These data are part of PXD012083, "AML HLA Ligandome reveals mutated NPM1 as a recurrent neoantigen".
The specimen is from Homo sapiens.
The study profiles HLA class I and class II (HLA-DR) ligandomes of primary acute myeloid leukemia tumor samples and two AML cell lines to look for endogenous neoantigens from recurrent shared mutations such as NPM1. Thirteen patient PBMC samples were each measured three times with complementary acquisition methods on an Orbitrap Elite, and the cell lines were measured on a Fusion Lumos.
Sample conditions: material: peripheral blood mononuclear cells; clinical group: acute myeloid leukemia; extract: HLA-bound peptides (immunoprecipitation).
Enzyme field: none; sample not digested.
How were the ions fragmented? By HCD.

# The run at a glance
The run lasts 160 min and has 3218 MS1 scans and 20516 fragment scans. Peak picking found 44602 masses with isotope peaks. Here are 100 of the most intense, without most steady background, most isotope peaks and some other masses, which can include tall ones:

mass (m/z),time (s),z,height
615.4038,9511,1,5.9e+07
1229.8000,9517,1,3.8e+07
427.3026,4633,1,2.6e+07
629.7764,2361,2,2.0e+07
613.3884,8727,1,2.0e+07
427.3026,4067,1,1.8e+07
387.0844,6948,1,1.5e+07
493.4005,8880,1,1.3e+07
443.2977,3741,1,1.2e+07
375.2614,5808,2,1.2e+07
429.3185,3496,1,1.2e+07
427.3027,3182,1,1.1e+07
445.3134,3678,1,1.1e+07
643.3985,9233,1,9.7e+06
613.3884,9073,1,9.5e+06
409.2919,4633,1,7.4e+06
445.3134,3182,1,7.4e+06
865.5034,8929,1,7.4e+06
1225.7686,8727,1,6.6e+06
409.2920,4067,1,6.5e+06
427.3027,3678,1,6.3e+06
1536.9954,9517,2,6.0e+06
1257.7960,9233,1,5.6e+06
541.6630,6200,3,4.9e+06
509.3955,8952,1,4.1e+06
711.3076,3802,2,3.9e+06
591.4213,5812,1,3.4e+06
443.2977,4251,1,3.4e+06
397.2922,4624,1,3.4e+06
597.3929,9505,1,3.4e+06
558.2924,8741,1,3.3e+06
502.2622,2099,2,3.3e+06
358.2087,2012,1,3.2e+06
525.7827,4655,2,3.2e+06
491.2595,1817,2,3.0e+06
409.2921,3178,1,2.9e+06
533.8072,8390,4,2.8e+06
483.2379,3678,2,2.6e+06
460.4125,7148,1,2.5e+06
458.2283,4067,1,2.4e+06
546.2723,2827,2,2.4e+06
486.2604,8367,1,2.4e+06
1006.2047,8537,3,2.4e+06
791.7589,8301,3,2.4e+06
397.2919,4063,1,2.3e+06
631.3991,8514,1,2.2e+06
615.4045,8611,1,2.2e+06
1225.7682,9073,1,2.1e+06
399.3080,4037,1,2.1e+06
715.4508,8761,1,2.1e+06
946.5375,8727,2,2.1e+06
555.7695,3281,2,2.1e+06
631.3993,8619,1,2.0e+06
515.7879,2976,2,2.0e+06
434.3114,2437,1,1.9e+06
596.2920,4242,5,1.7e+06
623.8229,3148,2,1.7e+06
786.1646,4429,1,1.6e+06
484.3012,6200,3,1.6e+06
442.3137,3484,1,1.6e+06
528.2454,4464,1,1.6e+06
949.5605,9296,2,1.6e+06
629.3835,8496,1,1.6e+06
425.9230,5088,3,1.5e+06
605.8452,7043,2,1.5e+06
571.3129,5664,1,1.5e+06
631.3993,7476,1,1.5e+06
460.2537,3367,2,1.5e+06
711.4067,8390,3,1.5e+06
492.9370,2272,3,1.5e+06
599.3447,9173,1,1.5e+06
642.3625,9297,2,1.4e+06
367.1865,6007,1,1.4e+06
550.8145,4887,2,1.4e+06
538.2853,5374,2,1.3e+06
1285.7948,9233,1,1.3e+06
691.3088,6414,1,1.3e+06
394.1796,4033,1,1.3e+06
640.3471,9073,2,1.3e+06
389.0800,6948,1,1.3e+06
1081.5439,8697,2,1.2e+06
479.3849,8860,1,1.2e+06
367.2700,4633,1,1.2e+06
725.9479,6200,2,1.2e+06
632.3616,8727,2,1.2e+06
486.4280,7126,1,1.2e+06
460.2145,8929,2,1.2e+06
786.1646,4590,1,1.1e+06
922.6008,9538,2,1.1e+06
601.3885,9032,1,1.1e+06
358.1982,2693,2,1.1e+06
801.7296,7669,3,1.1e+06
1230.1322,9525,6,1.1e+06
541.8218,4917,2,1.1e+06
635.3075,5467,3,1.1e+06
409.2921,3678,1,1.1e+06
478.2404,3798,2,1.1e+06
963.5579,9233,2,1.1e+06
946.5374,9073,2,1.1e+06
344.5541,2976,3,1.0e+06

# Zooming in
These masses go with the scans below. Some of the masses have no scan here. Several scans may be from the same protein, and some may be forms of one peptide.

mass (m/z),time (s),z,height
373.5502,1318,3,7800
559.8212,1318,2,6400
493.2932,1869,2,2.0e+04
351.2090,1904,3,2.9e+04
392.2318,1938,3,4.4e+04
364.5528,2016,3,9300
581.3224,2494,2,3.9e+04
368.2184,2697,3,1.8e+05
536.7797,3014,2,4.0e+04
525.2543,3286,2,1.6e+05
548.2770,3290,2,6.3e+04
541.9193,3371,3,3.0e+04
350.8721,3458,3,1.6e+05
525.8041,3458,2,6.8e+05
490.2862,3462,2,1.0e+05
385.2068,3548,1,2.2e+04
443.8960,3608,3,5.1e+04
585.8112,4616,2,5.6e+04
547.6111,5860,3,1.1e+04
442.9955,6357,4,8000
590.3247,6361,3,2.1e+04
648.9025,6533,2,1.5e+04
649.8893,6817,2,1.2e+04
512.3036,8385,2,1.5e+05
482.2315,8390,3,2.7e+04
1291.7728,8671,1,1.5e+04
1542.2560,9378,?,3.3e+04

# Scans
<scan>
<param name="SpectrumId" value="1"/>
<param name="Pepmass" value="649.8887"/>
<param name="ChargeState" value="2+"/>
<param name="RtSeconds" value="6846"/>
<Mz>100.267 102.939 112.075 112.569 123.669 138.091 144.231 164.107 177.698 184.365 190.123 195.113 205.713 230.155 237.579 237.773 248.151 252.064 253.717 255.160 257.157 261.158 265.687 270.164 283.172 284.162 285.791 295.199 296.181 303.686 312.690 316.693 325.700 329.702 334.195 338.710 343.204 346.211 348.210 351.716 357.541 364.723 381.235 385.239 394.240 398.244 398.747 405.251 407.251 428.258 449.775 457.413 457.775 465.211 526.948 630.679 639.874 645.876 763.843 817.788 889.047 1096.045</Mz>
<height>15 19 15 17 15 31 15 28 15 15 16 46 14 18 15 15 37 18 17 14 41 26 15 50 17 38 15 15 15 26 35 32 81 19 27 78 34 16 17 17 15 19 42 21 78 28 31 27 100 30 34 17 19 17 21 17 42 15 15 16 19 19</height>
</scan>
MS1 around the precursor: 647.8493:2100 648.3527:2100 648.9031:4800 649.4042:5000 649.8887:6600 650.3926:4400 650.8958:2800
Fragment matches: none made
Sequences that fit: not identified

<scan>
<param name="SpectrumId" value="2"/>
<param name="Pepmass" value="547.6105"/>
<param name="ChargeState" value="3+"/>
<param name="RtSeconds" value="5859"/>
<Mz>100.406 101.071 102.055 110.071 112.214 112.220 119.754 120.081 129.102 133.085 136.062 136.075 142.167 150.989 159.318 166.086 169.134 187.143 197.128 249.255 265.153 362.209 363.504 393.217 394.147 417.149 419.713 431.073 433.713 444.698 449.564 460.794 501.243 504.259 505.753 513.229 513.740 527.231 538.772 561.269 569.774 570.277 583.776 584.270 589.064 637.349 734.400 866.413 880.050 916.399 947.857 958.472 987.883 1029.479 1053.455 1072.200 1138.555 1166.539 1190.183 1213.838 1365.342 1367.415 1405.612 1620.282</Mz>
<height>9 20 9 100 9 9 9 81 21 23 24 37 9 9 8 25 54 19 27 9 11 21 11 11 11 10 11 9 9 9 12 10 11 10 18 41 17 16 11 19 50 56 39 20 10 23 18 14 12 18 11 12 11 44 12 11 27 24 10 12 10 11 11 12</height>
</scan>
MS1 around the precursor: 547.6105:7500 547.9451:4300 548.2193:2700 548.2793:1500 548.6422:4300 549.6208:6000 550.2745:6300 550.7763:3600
Fragment matches: [(110.07, "H immonium"), (120.08, "F immonium"), (1029.48, "b8"), (583.78, "b9 2+"), (136.08, "Y immonium"), (197.13, "b2-H2O"), (166.09, "y1"), (1166.54, "b9"), (362.21, "y3"), (187.14, "a2"), (866.41, "b7"), (265.15, "y2"), (433.71, "b7 2+"), (102.06, "E immonium")]
Sequences that fit: {"LTENDRHYHIPVF": "99%"}
From: Inactive ubiquitin thioesterase OTULINL (OTULINL, Q9NUU6)

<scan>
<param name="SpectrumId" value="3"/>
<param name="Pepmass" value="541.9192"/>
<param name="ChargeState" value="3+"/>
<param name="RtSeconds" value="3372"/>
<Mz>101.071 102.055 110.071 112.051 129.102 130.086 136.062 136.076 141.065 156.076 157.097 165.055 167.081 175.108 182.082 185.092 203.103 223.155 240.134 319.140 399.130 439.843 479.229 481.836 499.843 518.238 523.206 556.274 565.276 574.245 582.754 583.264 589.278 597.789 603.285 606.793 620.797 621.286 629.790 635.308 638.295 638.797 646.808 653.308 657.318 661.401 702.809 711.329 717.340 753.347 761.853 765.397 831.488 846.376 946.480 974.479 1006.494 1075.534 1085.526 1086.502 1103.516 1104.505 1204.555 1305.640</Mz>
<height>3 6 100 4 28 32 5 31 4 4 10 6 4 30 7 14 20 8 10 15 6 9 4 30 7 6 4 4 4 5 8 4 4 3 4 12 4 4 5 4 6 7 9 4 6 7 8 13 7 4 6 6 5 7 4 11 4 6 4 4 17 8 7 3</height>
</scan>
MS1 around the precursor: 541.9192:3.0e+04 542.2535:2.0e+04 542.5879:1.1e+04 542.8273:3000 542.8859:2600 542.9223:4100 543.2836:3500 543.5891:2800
Fragment matches: [(110.07, "H immonium"), (136.08, "Y immonium"), (175.11, "a2"), (203.10, "b2"), (319.14, "y2"), (185.09, "b2-H2O"), (711.33, "y11 2+"), (646.81, "y10 2+"), (702.81, "y11-NH3 2+"), (582.75, "y9 2+"), (182.08, "y1"), (638.80, "y10-NH3 2+ isotope"), (102.06, "E immonium"), (638.30, "y10-NH3 2+"), (761.85, "y12 2+"), (518.24, "y8 2+"), (574.25, "y9-NH3 2+"), (753.35, "y12-NH3 2+"), (589.28, "b5"), (653.31, "b11 2+")]
Sequences that fit: {"TTEKELRTECNHY": "99%"}
From: DNA damage-binding protein 1 (DDB1, Q16531)

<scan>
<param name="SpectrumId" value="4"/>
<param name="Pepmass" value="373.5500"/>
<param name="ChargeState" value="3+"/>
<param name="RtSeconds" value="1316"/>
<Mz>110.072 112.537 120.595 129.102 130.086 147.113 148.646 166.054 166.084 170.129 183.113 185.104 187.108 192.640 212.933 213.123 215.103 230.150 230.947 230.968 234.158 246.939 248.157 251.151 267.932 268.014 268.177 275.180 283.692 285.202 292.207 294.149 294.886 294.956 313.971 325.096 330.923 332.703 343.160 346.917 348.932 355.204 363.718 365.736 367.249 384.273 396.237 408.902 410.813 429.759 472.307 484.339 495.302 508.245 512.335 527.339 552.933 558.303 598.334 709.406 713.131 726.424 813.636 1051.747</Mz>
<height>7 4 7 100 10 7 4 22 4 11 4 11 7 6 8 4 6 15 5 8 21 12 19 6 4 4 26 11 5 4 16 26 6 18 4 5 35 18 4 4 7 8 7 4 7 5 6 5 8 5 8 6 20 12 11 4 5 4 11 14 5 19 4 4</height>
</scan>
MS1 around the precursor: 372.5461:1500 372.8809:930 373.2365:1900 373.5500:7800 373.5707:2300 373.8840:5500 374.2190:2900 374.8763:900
Fragment matches: [(268.18, "b2-NH3"), (294.15, "y2"), (166.05, "y1"), (495.30, "b4-NH3"), (726.42, "b6"), (248.16, "b4-NH3 2+"), (230.15, "y2-CH4SO"), (709.41, "b6-NH3"), (508.25, "y4"), (512.34, "b4"), (355.20, "b6-NH3 2+"), (367.25, "b3-NH3"), (363.72, "b6 2+"), (484.34, "a4"), (192.64, "b3 2+"), (384.27, "b3"), (343.16, "internal QVD"), (285.20, "b2")]
Sequences that fit: {"KRVQVDVKM[+15.9949]": "99%"}
From: Transcription intermediary factor 1-beta (TRIM28, Q13263)

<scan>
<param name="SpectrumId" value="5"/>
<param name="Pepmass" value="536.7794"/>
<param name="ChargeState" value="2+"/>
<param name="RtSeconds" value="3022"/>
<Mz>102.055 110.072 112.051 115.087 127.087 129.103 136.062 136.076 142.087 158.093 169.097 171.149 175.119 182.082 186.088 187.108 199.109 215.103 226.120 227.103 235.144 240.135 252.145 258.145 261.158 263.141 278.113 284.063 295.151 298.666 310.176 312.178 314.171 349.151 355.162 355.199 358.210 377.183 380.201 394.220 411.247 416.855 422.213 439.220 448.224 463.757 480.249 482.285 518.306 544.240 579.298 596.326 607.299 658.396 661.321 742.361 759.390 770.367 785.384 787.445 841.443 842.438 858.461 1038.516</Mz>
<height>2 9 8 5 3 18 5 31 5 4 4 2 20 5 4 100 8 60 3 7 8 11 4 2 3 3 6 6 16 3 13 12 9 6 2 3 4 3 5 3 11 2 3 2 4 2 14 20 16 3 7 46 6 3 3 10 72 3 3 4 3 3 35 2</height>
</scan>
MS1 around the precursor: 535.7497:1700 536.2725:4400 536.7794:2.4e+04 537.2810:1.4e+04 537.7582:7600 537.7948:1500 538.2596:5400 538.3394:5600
Fragment matches: [(187.11, "a2"), (759.39, "y6"), (215.10, "b2"), (596.33, "y5"), (858.46, "y7"), (136.08, "Y immonium"), (482.29, "y4"), (175.12, "y1"), (295.15, "y2-NH3"), (312.18, "y2"), (411.25, "y3"), (742.36, "y6-NH3"), (110.07, "H immonium"), (314.17, "b3"), (235.14, "internal VY-CO"), (579.30, "y5-NH3"), (278.11, "internal YN"), (349.15, "internal YNA"), (380.20, "y6 2+"), (158.09, "y1-NH3"), (186.09, "internal NA"), (377.18, "internal VYN"), (263.14, "internal VY"), (394.22, "y3-NH3"), (298.67, "y5 2+"), (422.21, "internal NAVH")]
Sequences that fit: {"DVVYNAVHR": "99%"}
From: Trafficking protein particle complex subunit 11 (TRAPPC11, Q7Z392)

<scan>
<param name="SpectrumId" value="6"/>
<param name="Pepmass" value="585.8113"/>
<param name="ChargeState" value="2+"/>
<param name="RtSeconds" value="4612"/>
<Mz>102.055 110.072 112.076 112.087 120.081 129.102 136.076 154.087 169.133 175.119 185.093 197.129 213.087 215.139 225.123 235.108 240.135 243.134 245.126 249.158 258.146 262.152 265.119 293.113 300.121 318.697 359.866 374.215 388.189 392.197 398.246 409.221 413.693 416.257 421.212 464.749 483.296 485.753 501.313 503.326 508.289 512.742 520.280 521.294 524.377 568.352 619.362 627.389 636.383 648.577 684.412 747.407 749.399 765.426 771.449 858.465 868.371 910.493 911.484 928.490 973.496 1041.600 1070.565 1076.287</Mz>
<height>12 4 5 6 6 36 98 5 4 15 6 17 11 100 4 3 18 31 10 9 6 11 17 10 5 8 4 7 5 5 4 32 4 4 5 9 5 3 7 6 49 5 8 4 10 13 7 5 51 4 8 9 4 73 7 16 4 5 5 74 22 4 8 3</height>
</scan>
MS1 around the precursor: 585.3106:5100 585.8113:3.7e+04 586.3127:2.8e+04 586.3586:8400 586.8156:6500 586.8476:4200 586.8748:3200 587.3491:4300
Fragment matches: [(215.14, "a2"), (136.08, "Y immonium"), (928.49, "y7"), (765.43, "y6"), (636.38, "y5"), (508.29, "y4"), (409.22, "y3"), (243.13, "b2"), (240.14, "internal EK-H2O"), (265.12, "internal YE-CO"), (175.12, "y1"), (102.06, "a1"), (262.15, "y2"), (293.11, "internal YE"), (245.13, "y2-NH3"), (747.41, "y6-H2O"), (464.75, "y7 2+"), (520.28, "internal YEKV"), (318.70, "y5 2+"), (619.36, "y5-NH3"), (374.22, "y6-H2O 2+"), (120.08, "F immonium"), (258.15, "internal EK"), (112.09, "R-NH3 immonium"), (388.19, "b3-H2O"), (421.21, "internal YEK"), (910.49, "y7-H2O"), (392.20, "y3-NH3"), (521.29, "y8 2+"), (225.12, "b2-H2O"), (235.11, "internal FS")]
Sequences that fit: {"ELYEKVFSR": "99%"}
From: Patatin-like phospholipase domain-containing protein 6 (PNPLA6, Q8IY17)

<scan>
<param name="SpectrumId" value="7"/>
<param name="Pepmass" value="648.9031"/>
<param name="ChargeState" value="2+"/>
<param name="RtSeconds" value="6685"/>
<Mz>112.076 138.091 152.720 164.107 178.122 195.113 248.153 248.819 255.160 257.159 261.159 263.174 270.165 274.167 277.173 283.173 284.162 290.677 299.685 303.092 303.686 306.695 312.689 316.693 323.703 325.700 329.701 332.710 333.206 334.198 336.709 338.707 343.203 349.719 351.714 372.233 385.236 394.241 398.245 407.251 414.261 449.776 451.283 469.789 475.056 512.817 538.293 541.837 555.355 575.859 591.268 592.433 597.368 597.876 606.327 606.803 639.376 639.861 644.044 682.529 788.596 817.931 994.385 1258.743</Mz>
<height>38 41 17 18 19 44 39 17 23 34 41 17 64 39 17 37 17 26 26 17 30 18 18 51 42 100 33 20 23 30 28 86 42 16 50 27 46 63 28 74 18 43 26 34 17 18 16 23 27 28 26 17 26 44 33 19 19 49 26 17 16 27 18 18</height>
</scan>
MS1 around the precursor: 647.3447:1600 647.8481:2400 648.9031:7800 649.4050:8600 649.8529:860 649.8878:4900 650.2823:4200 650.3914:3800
Fragment matches: none made
Sequences that fit: none found

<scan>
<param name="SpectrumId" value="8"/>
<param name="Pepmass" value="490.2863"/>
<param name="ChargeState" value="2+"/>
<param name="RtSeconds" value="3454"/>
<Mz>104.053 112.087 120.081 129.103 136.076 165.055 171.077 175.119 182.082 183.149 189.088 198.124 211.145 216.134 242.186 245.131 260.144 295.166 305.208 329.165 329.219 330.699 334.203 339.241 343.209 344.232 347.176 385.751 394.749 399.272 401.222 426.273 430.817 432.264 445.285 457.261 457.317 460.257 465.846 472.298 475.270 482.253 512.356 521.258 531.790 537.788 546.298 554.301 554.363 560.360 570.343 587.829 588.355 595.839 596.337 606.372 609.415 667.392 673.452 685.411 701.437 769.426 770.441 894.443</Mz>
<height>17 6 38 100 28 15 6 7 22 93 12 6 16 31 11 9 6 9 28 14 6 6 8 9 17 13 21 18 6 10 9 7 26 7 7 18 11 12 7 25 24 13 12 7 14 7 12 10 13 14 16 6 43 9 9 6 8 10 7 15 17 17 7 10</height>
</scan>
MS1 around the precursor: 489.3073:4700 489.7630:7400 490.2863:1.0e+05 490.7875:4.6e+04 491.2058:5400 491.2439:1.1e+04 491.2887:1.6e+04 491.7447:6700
Fragment matches: [(183.15, "a2"), (136.08, "Y immonium"), (475.27, "internal KSKM"), (182.08, "y1"), (347.18, "internal SKM"), (104.05, "M immonium"), (769.43, "y6"), (343.21, "b6 2+"), (211.15, "b2"), (685.41, "b6"), (329.17, "internal SKM-H2O"), (344.23, "internal KSK"), (554.36, "b5"), (460.26, "internal SKMI"), (457.32, "internal LKSK"), (667.39, "b6-H2O"), (554.30, "y4"), (295.17, "y2"), (339.24, "b3"), (334.20, "b6-H2O 2+"), (426.27, "b4"), (329.22, "internal LKS")]
Sequences that fit: {"PLKSKMIY": "99%"}
From: Cofilin-1 (CFL1, P23528) (or a close relative)

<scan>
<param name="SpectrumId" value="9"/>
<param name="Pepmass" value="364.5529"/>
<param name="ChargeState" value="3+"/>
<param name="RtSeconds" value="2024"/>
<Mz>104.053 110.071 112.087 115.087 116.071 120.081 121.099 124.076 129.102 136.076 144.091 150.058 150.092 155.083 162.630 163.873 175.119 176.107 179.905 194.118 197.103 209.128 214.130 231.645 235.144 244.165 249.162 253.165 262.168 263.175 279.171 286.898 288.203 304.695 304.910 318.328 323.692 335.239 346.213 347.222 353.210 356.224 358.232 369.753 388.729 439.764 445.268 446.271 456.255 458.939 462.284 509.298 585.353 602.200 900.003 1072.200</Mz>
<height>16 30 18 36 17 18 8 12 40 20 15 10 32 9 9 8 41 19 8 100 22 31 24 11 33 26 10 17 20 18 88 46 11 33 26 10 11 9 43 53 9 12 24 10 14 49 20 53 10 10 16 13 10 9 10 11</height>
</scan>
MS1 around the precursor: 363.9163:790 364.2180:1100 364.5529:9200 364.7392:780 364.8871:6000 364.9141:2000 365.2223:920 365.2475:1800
Fragment matches: [(446.27, "y4"), (439.76, "y7 2+"), (175.12, "y1"), (358.23, "y6 2+"), (214.13, "b2"), (197.10, "b2-NH3"), (136.08, "Y immonium"), (112.09, "R-NH3 immonium"), (509.30, "y8-NH3 2+"), (288.20, "y2"), (323.69, "b5 2+"), (585.35, "y5-NH3")]
Sequences that fit: {"GRYIRSALR": "99%"}
From: Catenin delta-1 (CTNND1, O60716)

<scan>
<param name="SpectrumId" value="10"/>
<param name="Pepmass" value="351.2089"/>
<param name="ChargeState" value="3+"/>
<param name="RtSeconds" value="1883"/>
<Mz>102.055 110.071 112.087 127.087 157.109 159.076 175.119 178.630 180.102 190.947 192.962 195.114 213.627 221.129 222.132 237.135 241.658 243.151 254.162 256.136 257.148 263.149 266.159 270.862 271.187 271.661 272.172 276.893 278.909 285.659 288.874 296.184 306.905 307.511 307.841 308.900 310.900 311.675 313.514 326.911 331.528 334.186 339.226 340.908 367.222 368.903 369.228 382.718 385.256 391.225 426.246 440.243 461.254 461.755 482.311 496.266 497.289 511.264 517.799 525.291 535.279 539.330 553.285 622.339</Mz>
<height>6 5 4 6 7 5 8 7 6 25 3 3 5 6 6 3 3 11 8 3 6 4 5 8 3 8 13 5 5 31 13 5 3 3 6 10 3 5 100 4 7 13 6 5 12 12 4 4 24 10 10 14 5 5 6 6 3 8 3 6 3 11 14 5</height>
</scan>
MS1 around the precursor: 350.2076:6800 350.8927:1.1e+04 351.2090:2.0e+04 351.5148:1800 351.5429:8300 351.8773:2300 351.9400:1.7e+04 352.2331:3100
Fragment matches: [(285.66, "b5 2+"), (385.26, "y3"), (553.29, "b5-NH3"), (334.19, "b6 2+"), (367.22, "b3-NH3"), (539.33, "y5"), (157.11, "b2 2+"), (482.31, "y4"), (257.15, "b4 2+"), (496.27, "b4-NH3"), (102.06, "E immonium"), (296.18, "b2-NH3"), (112.09, "R-NH3 immonium"), (241.66, "y4 2+")]
Sequences that fit: {"RRAEGPPRL": "99%"}
From: Myeloid leukemia factor 2 (MLF2, Q15773)

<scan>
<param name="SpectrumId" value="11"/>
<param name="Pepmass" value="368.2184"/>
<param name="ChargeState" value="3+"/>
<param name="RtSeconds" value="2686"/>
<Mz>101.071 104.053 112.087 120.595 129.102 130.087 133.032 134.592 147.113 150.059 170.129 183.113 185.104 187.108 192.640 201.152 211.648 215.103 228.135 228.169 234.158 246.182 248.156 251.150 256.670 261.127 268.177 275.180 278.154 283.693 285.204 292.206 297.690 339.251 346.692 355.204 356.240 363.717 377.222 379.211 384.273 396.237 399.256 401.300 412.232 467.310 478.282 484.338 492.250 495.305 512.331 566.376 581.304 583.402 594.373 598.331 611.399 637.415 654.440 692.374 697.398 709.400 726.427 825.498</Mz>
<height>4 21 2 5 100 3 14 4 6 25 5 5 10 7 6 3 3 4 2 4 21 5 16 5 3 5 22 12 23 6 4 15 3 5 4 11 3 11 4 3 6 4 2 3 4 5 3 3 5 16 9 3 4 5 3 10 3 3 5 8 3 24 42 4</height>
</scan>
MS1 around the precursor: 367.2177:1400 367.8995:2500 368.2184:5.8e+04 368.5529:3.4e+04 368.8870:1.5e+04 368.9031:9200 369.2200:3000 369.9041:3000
Compared with scan 4, the neutral mass is about 15.99 Da lighter. Shared peaks include that scan's b2, b3, b3 2+, b4, b6 and b6 2+. Moved by the same mass: scan 4's y1 to 150.06, y2 to 278.15, y4 to 492.25.
Fragment matches: [(726.43, "b6"), (150.06, "y1"), (709.40, "b6-NH3"), (278.15, "y2"), (268.18, "b2-NH3"), (104.05, "M immonium"), (248.16, "b4-NH3 2+"), (495.31, "b4-NH3"), (363.72, "b6 2+"), (355.20, "b6-NH3 2+"), (512.33, "b4"), (187.11, "internal VD-CO"), (192.64, "b3 2+"), (384.27, "b3"), (261.13, "y2-NH3"), (492.25, "y4"), (583.40, "a5"), (101.07, "Q immonium"), (215.10, "internal VD"), (228.17, "internal VK"), (377.22, "y3"), (285.20, "b2"), (134.59, "b2-NH3 2+"), (825.50, "b7"), (484.34, "a4"), (594.37, "b5-NH3"), (611.40, "b5"), (256.67, "b4 2+"), (297.69, "b5-NH3 2+"), (228.14, "internal VQ"), (112.09, "R-NH3 immonium")]
Sequences that fit: {"KRVQVDVKM": "99%"}
From: Transcription intermediary factor 1-beta (TRIM28, Q13263)

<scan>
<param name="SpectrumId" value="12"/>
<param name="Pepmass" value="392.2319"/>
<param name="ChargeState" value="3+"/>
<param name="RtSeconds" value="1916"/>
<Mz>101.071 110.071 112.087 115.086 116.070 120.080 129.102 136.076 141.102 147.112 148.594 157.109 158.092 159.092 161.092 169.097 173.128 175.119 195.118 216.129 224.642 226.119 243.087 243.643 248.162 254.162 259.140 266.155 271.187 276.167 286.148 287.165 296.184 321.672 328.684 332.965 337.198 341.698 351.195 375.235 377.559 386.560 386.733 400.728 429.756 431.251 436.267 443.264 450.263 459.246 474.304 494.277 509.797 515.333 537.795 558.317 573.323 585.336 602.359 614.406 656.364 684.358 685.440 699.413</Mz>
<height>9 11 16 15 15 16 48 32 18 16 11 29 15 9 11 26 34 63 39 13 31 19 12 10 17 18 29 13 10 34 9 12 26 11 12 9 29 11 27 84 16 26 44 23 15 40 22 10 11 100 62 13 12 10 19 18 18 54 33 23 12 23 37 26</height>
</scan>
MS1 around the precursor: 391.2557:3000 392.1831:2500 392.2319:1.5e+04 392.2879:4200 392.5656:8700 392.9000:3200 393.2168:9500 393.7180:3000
Fragment matches: [(459.25, "b3-NH3"), (375.24, "y3"), (175.12, "y1"), (474.30, "y4"), (585.34, "y5-NH3"), (276.17, "y2"), (602.36, "y5"), (136.08, "Y immonium"), (259.14, "y2-NH3"), (157.11, "b2 2+"), (351.20, "b5 2+"), (699.41, "y6"), (386.56, "parent-NH3 3+"), (296.18, "b2-NH3"), (684.36, "b5-NH3"), (400.73, "b6 2+"), (226.12, "internal PQ"), (573.32, "b4"), (112.09, "R-NH3 immonium"), (158.09, "y1-NH3"), (287.17, "b4 2+"), (509.80, "y8 2+"), (148.59, "b2-NH3 2+"), (341.70, "y6-NH3 2+"), (450.26, "b7 2+"), (101.07, "Q immonium")]
Sequences that fit: {"RRYPQVVTR": "99%"}
From: Patatin-like phospholipase domain-containing protein 6 (PNPLA6, Q8IY17) (or a close relative)

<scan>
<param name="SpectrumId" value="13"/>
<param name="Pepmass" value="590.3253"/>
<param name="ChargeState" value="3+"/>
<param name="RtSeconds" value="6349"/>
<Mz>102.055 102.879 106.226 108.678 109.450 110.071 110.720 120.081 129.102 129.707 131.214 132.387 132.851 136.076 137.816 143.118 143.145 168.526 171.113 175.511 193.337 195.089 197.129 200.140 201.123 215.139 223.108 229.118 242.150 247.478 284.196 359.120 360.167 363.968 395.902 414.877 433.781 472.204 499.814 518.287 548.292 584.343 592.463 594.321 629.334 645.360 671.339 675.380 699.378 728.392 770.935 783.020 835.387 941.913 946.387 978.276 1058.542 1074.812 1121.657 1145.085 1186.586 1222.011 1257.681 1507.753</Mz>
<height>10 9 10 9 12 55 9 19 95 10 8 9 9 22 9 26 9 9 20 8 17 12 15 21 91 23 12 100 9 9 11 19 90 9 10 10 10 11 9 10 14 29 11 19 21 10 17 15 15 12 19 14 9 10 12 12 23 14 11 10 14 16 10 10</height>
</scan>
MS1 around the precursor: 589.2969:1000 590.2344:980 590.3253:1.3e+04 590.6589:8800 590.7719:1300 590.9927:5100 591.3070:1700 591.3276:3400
Fragment matches: [(229.12, "b2"), (201.12, "a2"), (360.17, "y3"), (110.07, "H immonium"), (629.33, "y11 2+"), (359.12, "internal DDQ"), (770.94, "y14 2+"), (120.08, "F immonium"), (223.11, "y2"), (284.20, "internal IGL"), (472.20, "internal DDQL"), (102.06, "E immonium"), (242.15, "internal GLA")]
Sequences that fit: {"VEIGLAKDDQLKVHGF": "90%"}
From: Eukaryotic translation initiation factor 1 (EIF1, P41567)

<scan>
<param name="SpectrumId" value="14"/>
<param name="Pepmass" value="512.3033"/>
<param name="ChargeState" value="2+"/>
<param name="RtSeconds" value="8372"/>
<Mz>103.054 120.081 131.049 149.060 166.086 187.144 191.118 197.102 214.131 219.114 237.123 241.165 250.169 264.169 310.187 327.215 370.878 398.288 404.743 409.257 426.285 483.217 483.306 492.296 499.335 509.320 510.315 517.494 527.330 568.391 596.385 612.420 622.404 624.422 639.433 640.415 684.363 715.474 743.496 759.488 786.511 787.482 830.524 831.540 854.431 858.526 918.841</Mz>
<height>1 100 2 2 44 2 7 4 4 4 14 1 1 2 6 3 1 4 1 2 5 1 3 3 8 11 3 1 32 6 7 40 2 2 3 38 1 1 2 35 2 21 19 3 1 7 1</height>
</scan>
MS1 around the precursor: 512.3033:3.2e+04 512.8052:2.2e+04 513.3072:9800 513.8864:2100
Fragment matches: [(120.08, "F immonium"), (166.09, "y1"), (612.42, "a6"), (640.42, "b6"), (759.49, "a7"), (527.33, "b5"), (787.48, "b7"), (830.52, "a8"), (237.12, "y2"), (509.32, "b5-H2O"), (499.34, "a5"), (858.53, "b8"), (310.19, "b3-NH3"), (426.29, "b4"), (214.13, "b2"), (197.10, "b2-NH3"), (398.29, "a4"), (219.11, "y2-H2O"), (327.22, "b3"), (622.40, "b6-H2O"), (264.17, "b5 2+"), (409.26, "b4-NH3")]
Sequences that fit: {"GRIVTIFAF": "99%"}
From: Bcl-2-related protein A1 (BCL2A1, Q16548)

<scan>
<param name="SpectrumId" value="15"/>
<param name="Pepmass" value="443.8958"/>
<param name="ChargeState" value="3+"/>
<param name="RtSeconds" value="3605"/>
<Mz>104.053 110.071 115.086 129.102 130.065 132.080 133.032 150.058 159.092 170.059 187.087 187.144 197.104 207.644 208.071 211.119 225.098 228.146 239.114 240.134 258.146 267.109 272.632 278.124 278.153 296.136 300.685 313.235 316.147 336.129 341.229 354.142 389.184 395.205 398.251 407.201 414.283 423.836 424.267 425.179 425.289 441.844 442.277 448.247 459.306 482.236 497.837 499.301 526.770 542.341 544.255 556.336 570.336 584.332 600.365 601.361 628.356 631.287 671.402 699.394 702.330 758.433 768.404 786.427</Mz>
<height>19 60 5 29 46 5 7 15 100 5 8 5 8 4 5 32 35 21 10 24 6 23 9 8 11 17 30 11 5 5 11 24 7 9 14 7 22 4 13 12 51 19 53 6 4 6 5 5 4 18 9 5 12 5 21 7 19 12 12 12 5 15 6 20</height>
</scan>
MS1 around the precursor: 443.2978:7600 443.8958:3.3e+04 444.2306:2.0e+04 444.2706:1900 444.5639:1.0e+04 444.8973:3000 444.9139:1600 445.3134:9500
Fragment matches: [(159.09, "W immonium"), (110.07, "H immonium"), (442.28, "b4"), (225.10, "internal SH"), (211.12, "b2-NH3"), (354.14, "internal SHE"), (240.13, "internal EK-H2O"), (267.11, "internal HE"), (414.28, "a4"), (228.15, "b2"), (600.37, "a5"), (786.43, "b7"), (104.05, "M immonium"), (628.36, "b5"), (296.14, "internal ASH"), (758.43, "a7"), (150.06, "y1"), (424.27, "b4-H2O"), (425.18, "internal ASHE"), (671.40, "a6"), (699.39, "b6"), (631.29, "y5"), (341.23, "b3"), (278.15, "y2"), (313.24, "a3"), (239.11, "internal HE-CO"), (395.21, "internal HEK"), (544.26, "y4"), (272.63, "y4 2+"), (197.10, "internal SH-CO"), (278.12, "internal ASH-H2O"), (389.18, "y3-H2O"), (482.24, "internal SHEK"), (258.15, "internal EK"), (336.13, "internal SHE-H2O"), (316.15, "y5 2+"), (702.33, "y6"), (526.77, "b9 2+")]
Sequences that fit: {"ARLTWASHEKM": "99%"}
From: Protein S100-A9 (S100A9, P06702)

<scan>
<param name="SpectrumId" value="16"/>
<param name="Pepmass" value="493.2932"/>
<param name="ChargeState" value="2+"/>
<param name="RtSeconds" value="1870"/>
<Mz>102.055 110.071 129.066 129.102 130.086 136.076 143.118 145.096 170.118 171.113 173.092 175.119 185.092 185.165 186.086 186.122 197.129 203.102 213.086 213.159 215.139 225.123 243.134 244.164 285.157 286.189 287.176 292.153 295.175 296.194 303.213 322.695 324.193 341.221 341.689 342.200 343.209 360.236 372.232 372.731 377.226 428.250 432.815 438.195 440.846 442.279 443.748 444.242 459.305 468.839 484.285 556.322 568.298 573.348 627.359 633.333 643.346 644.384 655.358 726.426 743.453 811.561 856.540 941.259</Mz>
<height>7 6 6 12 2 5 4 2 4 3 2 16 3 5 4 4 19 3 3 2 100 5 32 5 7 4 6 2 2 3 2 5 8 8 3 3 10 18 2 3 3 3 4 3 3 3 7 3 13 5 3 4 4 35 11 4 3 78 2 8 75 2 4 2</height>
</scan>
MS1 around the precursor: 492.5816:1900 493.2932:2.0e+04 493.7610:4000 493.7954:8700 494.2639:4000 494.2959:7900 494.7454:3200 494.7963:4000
Fragment matches: [(215.14, "a2"), (644.38, "y6"), (743.45, "y7"), (573.35, "y5"), (243.13, "b2"), (360.24, "y3"), (175.12, "y1"), (459.31, "y4"), (627.36, "y6-NH3"), (343.21, "y3-NH3"), (726.43, "y7-NH3"), (324.19, "b3-H2O"), (285.16, "internal VAN"), (102.06, "a1"), (287.18, "y5 2+"), (225.12, "b2-H2O"), (322.70, "y6 2+"), (185.17, "internal IV-CO"), (186.12, "internal GK"), (286.19, "y2-NH3"), (186.09, "internal AN"), (856.54, "y8"), (556.32, "y5-NH3"), (143.12, "internal VA-CO"), (442.28, "y4-NH3"), (342.20, "b3"), (484.29, "parent-H2O 2+"), (171.11, "internal VA"), (213.16, "internal IV"), (303.21, "y2"), (372.23, "y7 2+")]
Sequences that fit: {"EIVANVGKR": "99%"}
From: Leucine-rich repeat flightless-interacting protein 1 (LRRFIP1, Q32MZ4)

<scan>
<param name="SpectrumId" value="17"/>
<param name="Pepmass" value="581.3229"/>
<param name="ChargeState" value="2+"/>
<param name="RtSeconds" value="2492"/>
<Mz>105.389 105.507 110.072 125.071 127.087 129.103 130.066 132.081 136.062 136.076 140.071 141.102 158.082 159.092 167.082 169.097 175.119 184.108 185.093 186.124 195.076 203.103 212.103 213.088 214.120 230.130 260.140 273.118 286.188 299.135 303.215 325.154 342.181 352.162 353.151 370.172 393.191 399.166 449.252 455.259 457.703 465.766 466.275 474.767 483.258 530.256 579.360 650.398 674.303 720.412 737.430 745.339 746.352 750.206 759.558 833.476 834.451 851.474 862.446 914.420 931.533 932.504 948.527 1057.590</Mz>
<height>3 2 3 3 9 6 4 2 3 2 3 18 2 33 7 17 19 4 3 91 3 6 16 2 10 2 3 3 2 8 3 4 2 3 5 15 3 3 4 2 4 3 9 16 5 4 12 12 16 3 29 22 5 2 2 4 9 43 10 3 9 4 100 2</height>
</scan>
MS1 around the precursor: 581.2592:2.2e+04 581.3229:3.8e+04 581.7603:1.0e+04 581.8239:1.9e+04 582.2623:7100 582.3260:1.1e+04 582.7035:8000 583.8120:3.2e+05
Fragment matches: [(948.53, "y8"), (186.12, "a2"), (851.47, "y7"), (737.43, "y6"), (175.12, "y1"), (212.10, "internal PN"), (474.77, "y8 2+"), (370.17, "internal PNSA"), (579.36, "y4"), (650.40, "y5"), (214.12, "b2"), (834.45, "y7-NH3"), (466.28, "y3"), (299.14, "internal PNS"), (483.26, "internal PNSAI"), (449.25, "y3-NH3"), (184.11, "internal PN-CO"), (303.22, "y2"), (273.12, "internal NSA"), (465.77, "y8-H2O 2+"), (136.08, "Y immonium"), (286.19, "y2-NH3")]
Sequences that fit: {"NVPNSAIYKR": "99%"}
From: Protein polybromo-1 (PBRM1, Q86U86)

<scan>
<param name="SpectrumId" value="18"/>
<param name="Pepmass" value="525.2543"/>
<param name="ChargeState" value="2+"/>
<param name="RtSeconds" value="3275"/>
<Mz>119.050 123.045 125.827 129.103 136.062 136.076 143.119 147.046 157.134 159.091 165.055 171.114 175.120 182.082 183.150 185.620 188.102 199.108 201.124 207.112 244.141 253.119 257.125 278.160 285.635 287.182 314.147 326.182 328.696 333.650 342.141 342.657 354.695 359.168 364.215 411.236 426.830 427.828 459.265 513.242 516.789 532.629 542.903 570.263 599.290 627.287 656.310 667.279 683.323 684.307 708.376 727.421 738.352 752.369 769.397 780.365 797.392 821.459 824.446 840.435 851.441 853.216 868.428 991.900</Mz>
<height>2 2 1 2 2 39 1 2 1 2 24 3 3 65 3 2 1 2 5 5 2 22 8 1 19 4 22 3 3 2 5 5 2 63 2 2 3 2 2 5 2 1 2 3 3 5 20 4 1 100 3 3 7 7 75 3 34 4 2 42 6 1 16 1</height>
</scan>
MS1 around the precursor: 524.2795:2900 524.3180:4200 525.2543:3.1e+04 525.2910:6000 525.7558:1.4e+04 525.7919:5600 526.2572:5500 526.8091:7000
Fragment matches: [(684.31, "b8"), (769.40, "a9"), (182.08, "y1"), (359.17, "b3"), (840.44, "a10"), (136.08, "Y immonium"), (797.39, "b9"), (314.15, "b7 2+"), (253.12, "y2"), (656.31, "a8"), (285.64, "b6 2+"), (868.43, "b10"), (257.13, "b5 2+"), (627.29, "b7"), (513.24, "b5"), (342.14, "b3-NH3"), (342.66, "b8 2+"), (667.28, "b8-NH3"), (599.29, "a7"), (171.11, "internal GL"), (570.26, "b6"), (780.37, "b9-NH3"), (333.65, "b8-H2O 2+"), (244.14, "b2"), (143.12, "internal GL-CO")]
Sequences that fit: {"RSDPGGGGLAY": "99%"}
From: RNA-binding protein MEX3B (MEX3B, Q6ZN04)

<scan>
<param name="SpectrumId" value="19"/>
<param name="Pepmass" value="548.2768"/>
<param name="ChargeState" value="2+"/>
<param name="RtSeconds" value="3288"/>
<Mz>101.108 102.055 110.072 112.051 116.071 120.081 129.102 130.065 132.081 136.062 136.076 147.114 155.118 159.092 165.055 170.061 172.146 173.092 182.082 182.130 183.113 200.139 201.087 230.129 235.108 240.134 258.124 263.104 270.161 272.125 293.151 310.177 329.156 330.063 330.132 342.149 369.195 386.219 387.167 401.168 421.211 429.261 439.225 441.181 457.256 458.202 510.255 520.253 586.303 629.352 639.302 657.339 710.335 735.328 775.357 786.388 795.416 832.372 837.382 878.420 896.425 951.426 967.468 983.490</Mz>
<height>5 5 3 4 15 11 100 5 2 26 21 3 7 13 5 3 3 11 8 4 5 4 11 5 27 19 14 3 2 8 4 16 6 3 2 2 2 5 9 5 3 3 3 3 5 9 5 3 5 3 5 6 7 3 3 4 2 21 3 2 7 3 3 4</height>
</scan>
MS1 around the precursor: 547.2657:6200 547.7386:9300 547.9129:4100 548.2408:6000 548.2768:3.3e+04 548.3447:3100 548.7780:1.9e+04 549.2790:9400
Fragment matches: [(136.08, "Y immonium"), (310.18, "y2"), (159.09, "W immonium"), (387.17, "internal WAE"), (458.20, "internal AWAE"), (272.13, "internal AEA"), (182.08, "y1"), (710.34, "y6"), (896.43, "y7"), (657.34, "b6"), (586.30, "b5"), (102.06, "E immonium"), (386.22, "b3"), (101.11, "a1"), (639.30, "y5"), (183.11, "b2-NH3"), (510.26, "y4"), (401.17, "internal AEAE"), (457.26, "b4"), (200.14, "b2"), (182.13, "b2-H2O"), (293.15, "y2-NH3"), (786.39, "b7"), (172.15, "a2"), (967.47, "y8"), (429.26, "a4"), (439.23, "y3"), (421.21, "y3-H2O"), (878.42, "y7-H2O"), (369.20, "b3-NH3"), (330.13, "internal EAE")]
Sequences that fit: {"KAWAEAEKY": "99%"}
From: Asialoglycoprotein receptor 2 (ASGR2, P07307)

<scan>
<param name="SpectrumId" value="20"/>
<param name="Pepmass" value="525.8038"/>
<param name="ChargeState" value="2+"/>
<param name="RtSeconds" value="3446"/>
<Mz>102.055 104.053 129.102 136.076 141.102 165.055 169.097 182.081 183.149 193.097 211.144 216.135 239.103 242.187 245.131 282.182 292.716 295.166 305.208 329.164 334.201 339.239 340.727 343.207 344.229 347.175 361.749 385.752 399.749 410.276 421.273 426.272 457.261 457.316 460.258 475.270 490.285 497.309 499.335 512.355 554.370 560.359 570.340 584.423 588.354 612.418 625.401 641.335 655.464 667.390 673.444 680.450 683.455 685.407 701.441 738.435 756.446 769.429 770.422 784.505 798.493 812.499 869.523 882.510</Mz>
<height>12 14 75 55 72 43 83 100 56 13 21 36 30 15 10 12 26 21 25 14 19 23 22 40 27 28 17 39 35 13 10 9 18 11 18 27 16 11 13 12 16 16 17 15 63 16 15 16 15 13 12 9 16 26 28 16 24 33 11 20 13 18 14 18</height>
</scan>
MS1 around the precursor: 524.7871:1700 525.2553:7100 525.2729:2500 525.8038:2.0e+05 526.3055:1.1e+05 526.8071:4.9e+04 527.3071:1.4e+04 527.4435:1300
Against scan 8, this peptide measures about 71.04 Da heavier. Recurring here: scan 8's y1, y2 and y6. Moved by the same mass: scan 8's b2 to 282.18 (b3 here), b3 to 410.28 (b4 here), b4 to 497.31 (b5 here), b5 to 625.40 (b6 here), b6 to 756.45 (b7 here).
Fragment matches: [(182.08, "y1"), (169.10, "b2"), (141.10, "a2"), (136.08, "Y immonium"), (769.43, "y6"), (347.18, "internal SKM"), (344.23, "internal KSK"), (475.27, "internal KSKM"), (685.41, "internal PLKSKM"), (756.45, "b7"), (339.24, "internal PLK"), (295.17, "y2"), (460.26, "internal SKMI"), (882.51, "y7"), (641.34, "y5"), (738.44, "b7-H2O"), (490.29, "y8 2+"), (554.37, "internal PLKSK"), (625.40, "b6"), (869.52, "b8"), (329.16, "internal SKM-H2O"), (104.05, "M immonium"), (410.28, "b4"), (282.18, "b3"), (497.31, "b5"), (457.32, "internal LKSK"), (426.27, "internal PLKS")]
Sequences that fit: {"APLKSKMIY": "99%"}
From: Cofilin-1 (CFL1, P23528) (or a close relative)

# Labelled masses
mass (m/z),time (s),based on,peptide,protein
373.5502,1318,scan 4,KRVQVDVKM[+15.9949],TRIM28
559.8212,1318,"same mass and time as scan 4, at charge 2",KRVQVDVKM[+15.9949],TRIM28
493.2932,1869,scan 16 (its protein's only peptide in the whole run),EIVANVGKR,LRRFIP1 (rests on one peptide)
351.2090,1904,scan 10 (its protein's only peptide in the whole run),RRAEGPPRL,MLF2 (rests on one peptide)
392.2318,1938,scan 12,RRYPQVVTR,PNPLA6 (or a close relative)
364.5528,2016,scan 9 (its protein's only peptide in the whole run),GRYIRSALR,CTNND1 (rests on one peptide)
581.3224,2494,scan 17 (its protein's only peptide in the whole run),NVPNSAIYKR,PBRM1 (rests on one peptide)
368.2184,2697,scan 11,KRVQVDVKM,TRIM28
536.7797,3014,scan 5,DVVYNAVHR,TRAPPC11
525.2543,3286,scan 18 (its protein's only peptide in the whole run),RSDPGGGGLAY,MEX3B (rests on one peptide)
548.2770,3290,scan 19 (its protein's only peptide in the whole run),KAWAEAEKY,ASGR2 (rests on one peptide)
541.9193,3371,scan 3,TTEKELRTECNHY,DDB1
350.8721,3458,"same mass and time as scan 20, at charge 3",APLKSKMIY,CFL1 (or a close relative)
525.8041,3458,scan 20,APLKSKMIY,CFL1 (or a close relative)
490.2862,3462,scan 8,PLKSKMIY,CFL1 (or a close relative)
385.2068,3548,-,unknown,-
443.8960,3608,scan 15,ARLTWASHEKM,S100A9
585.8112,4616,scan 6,ELYEKVFSR,PNPLA6
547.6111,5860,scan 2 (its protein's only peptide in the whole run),LTENDRHYHIPVF,OTULINL (rests on one peptide)
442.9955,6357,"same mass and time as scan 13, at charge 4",VEIGLAKDDQLKVHGF,EIF1
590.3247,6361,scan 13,VEIGLAKDDQLKVHGF,EIF1
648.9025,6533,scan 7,unknown,-
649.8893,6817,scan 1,unknown,-
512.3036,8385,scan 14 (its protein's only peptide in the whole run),GRIVTIFAF,BCL2A1 (rests on one peptide)
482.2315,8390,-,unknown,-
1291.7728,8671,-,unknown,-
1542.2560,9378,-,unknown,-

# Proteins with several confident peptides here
- Scans 6 and 12: 2 peptides of Patatin-like phospholipase domain-containing protein 6 (PNPLA6, Q8IY17). These scans cover residues 733-741 and 951-959 of its 1375 residues. 1 of the peptides could also come from a close relative.
- Scans 8 and 20: 2 peptides of Cofilin-1 (CFL1, P23528). These scans cover residues 109-117 of its 166 residues. Each could also come from a close relative.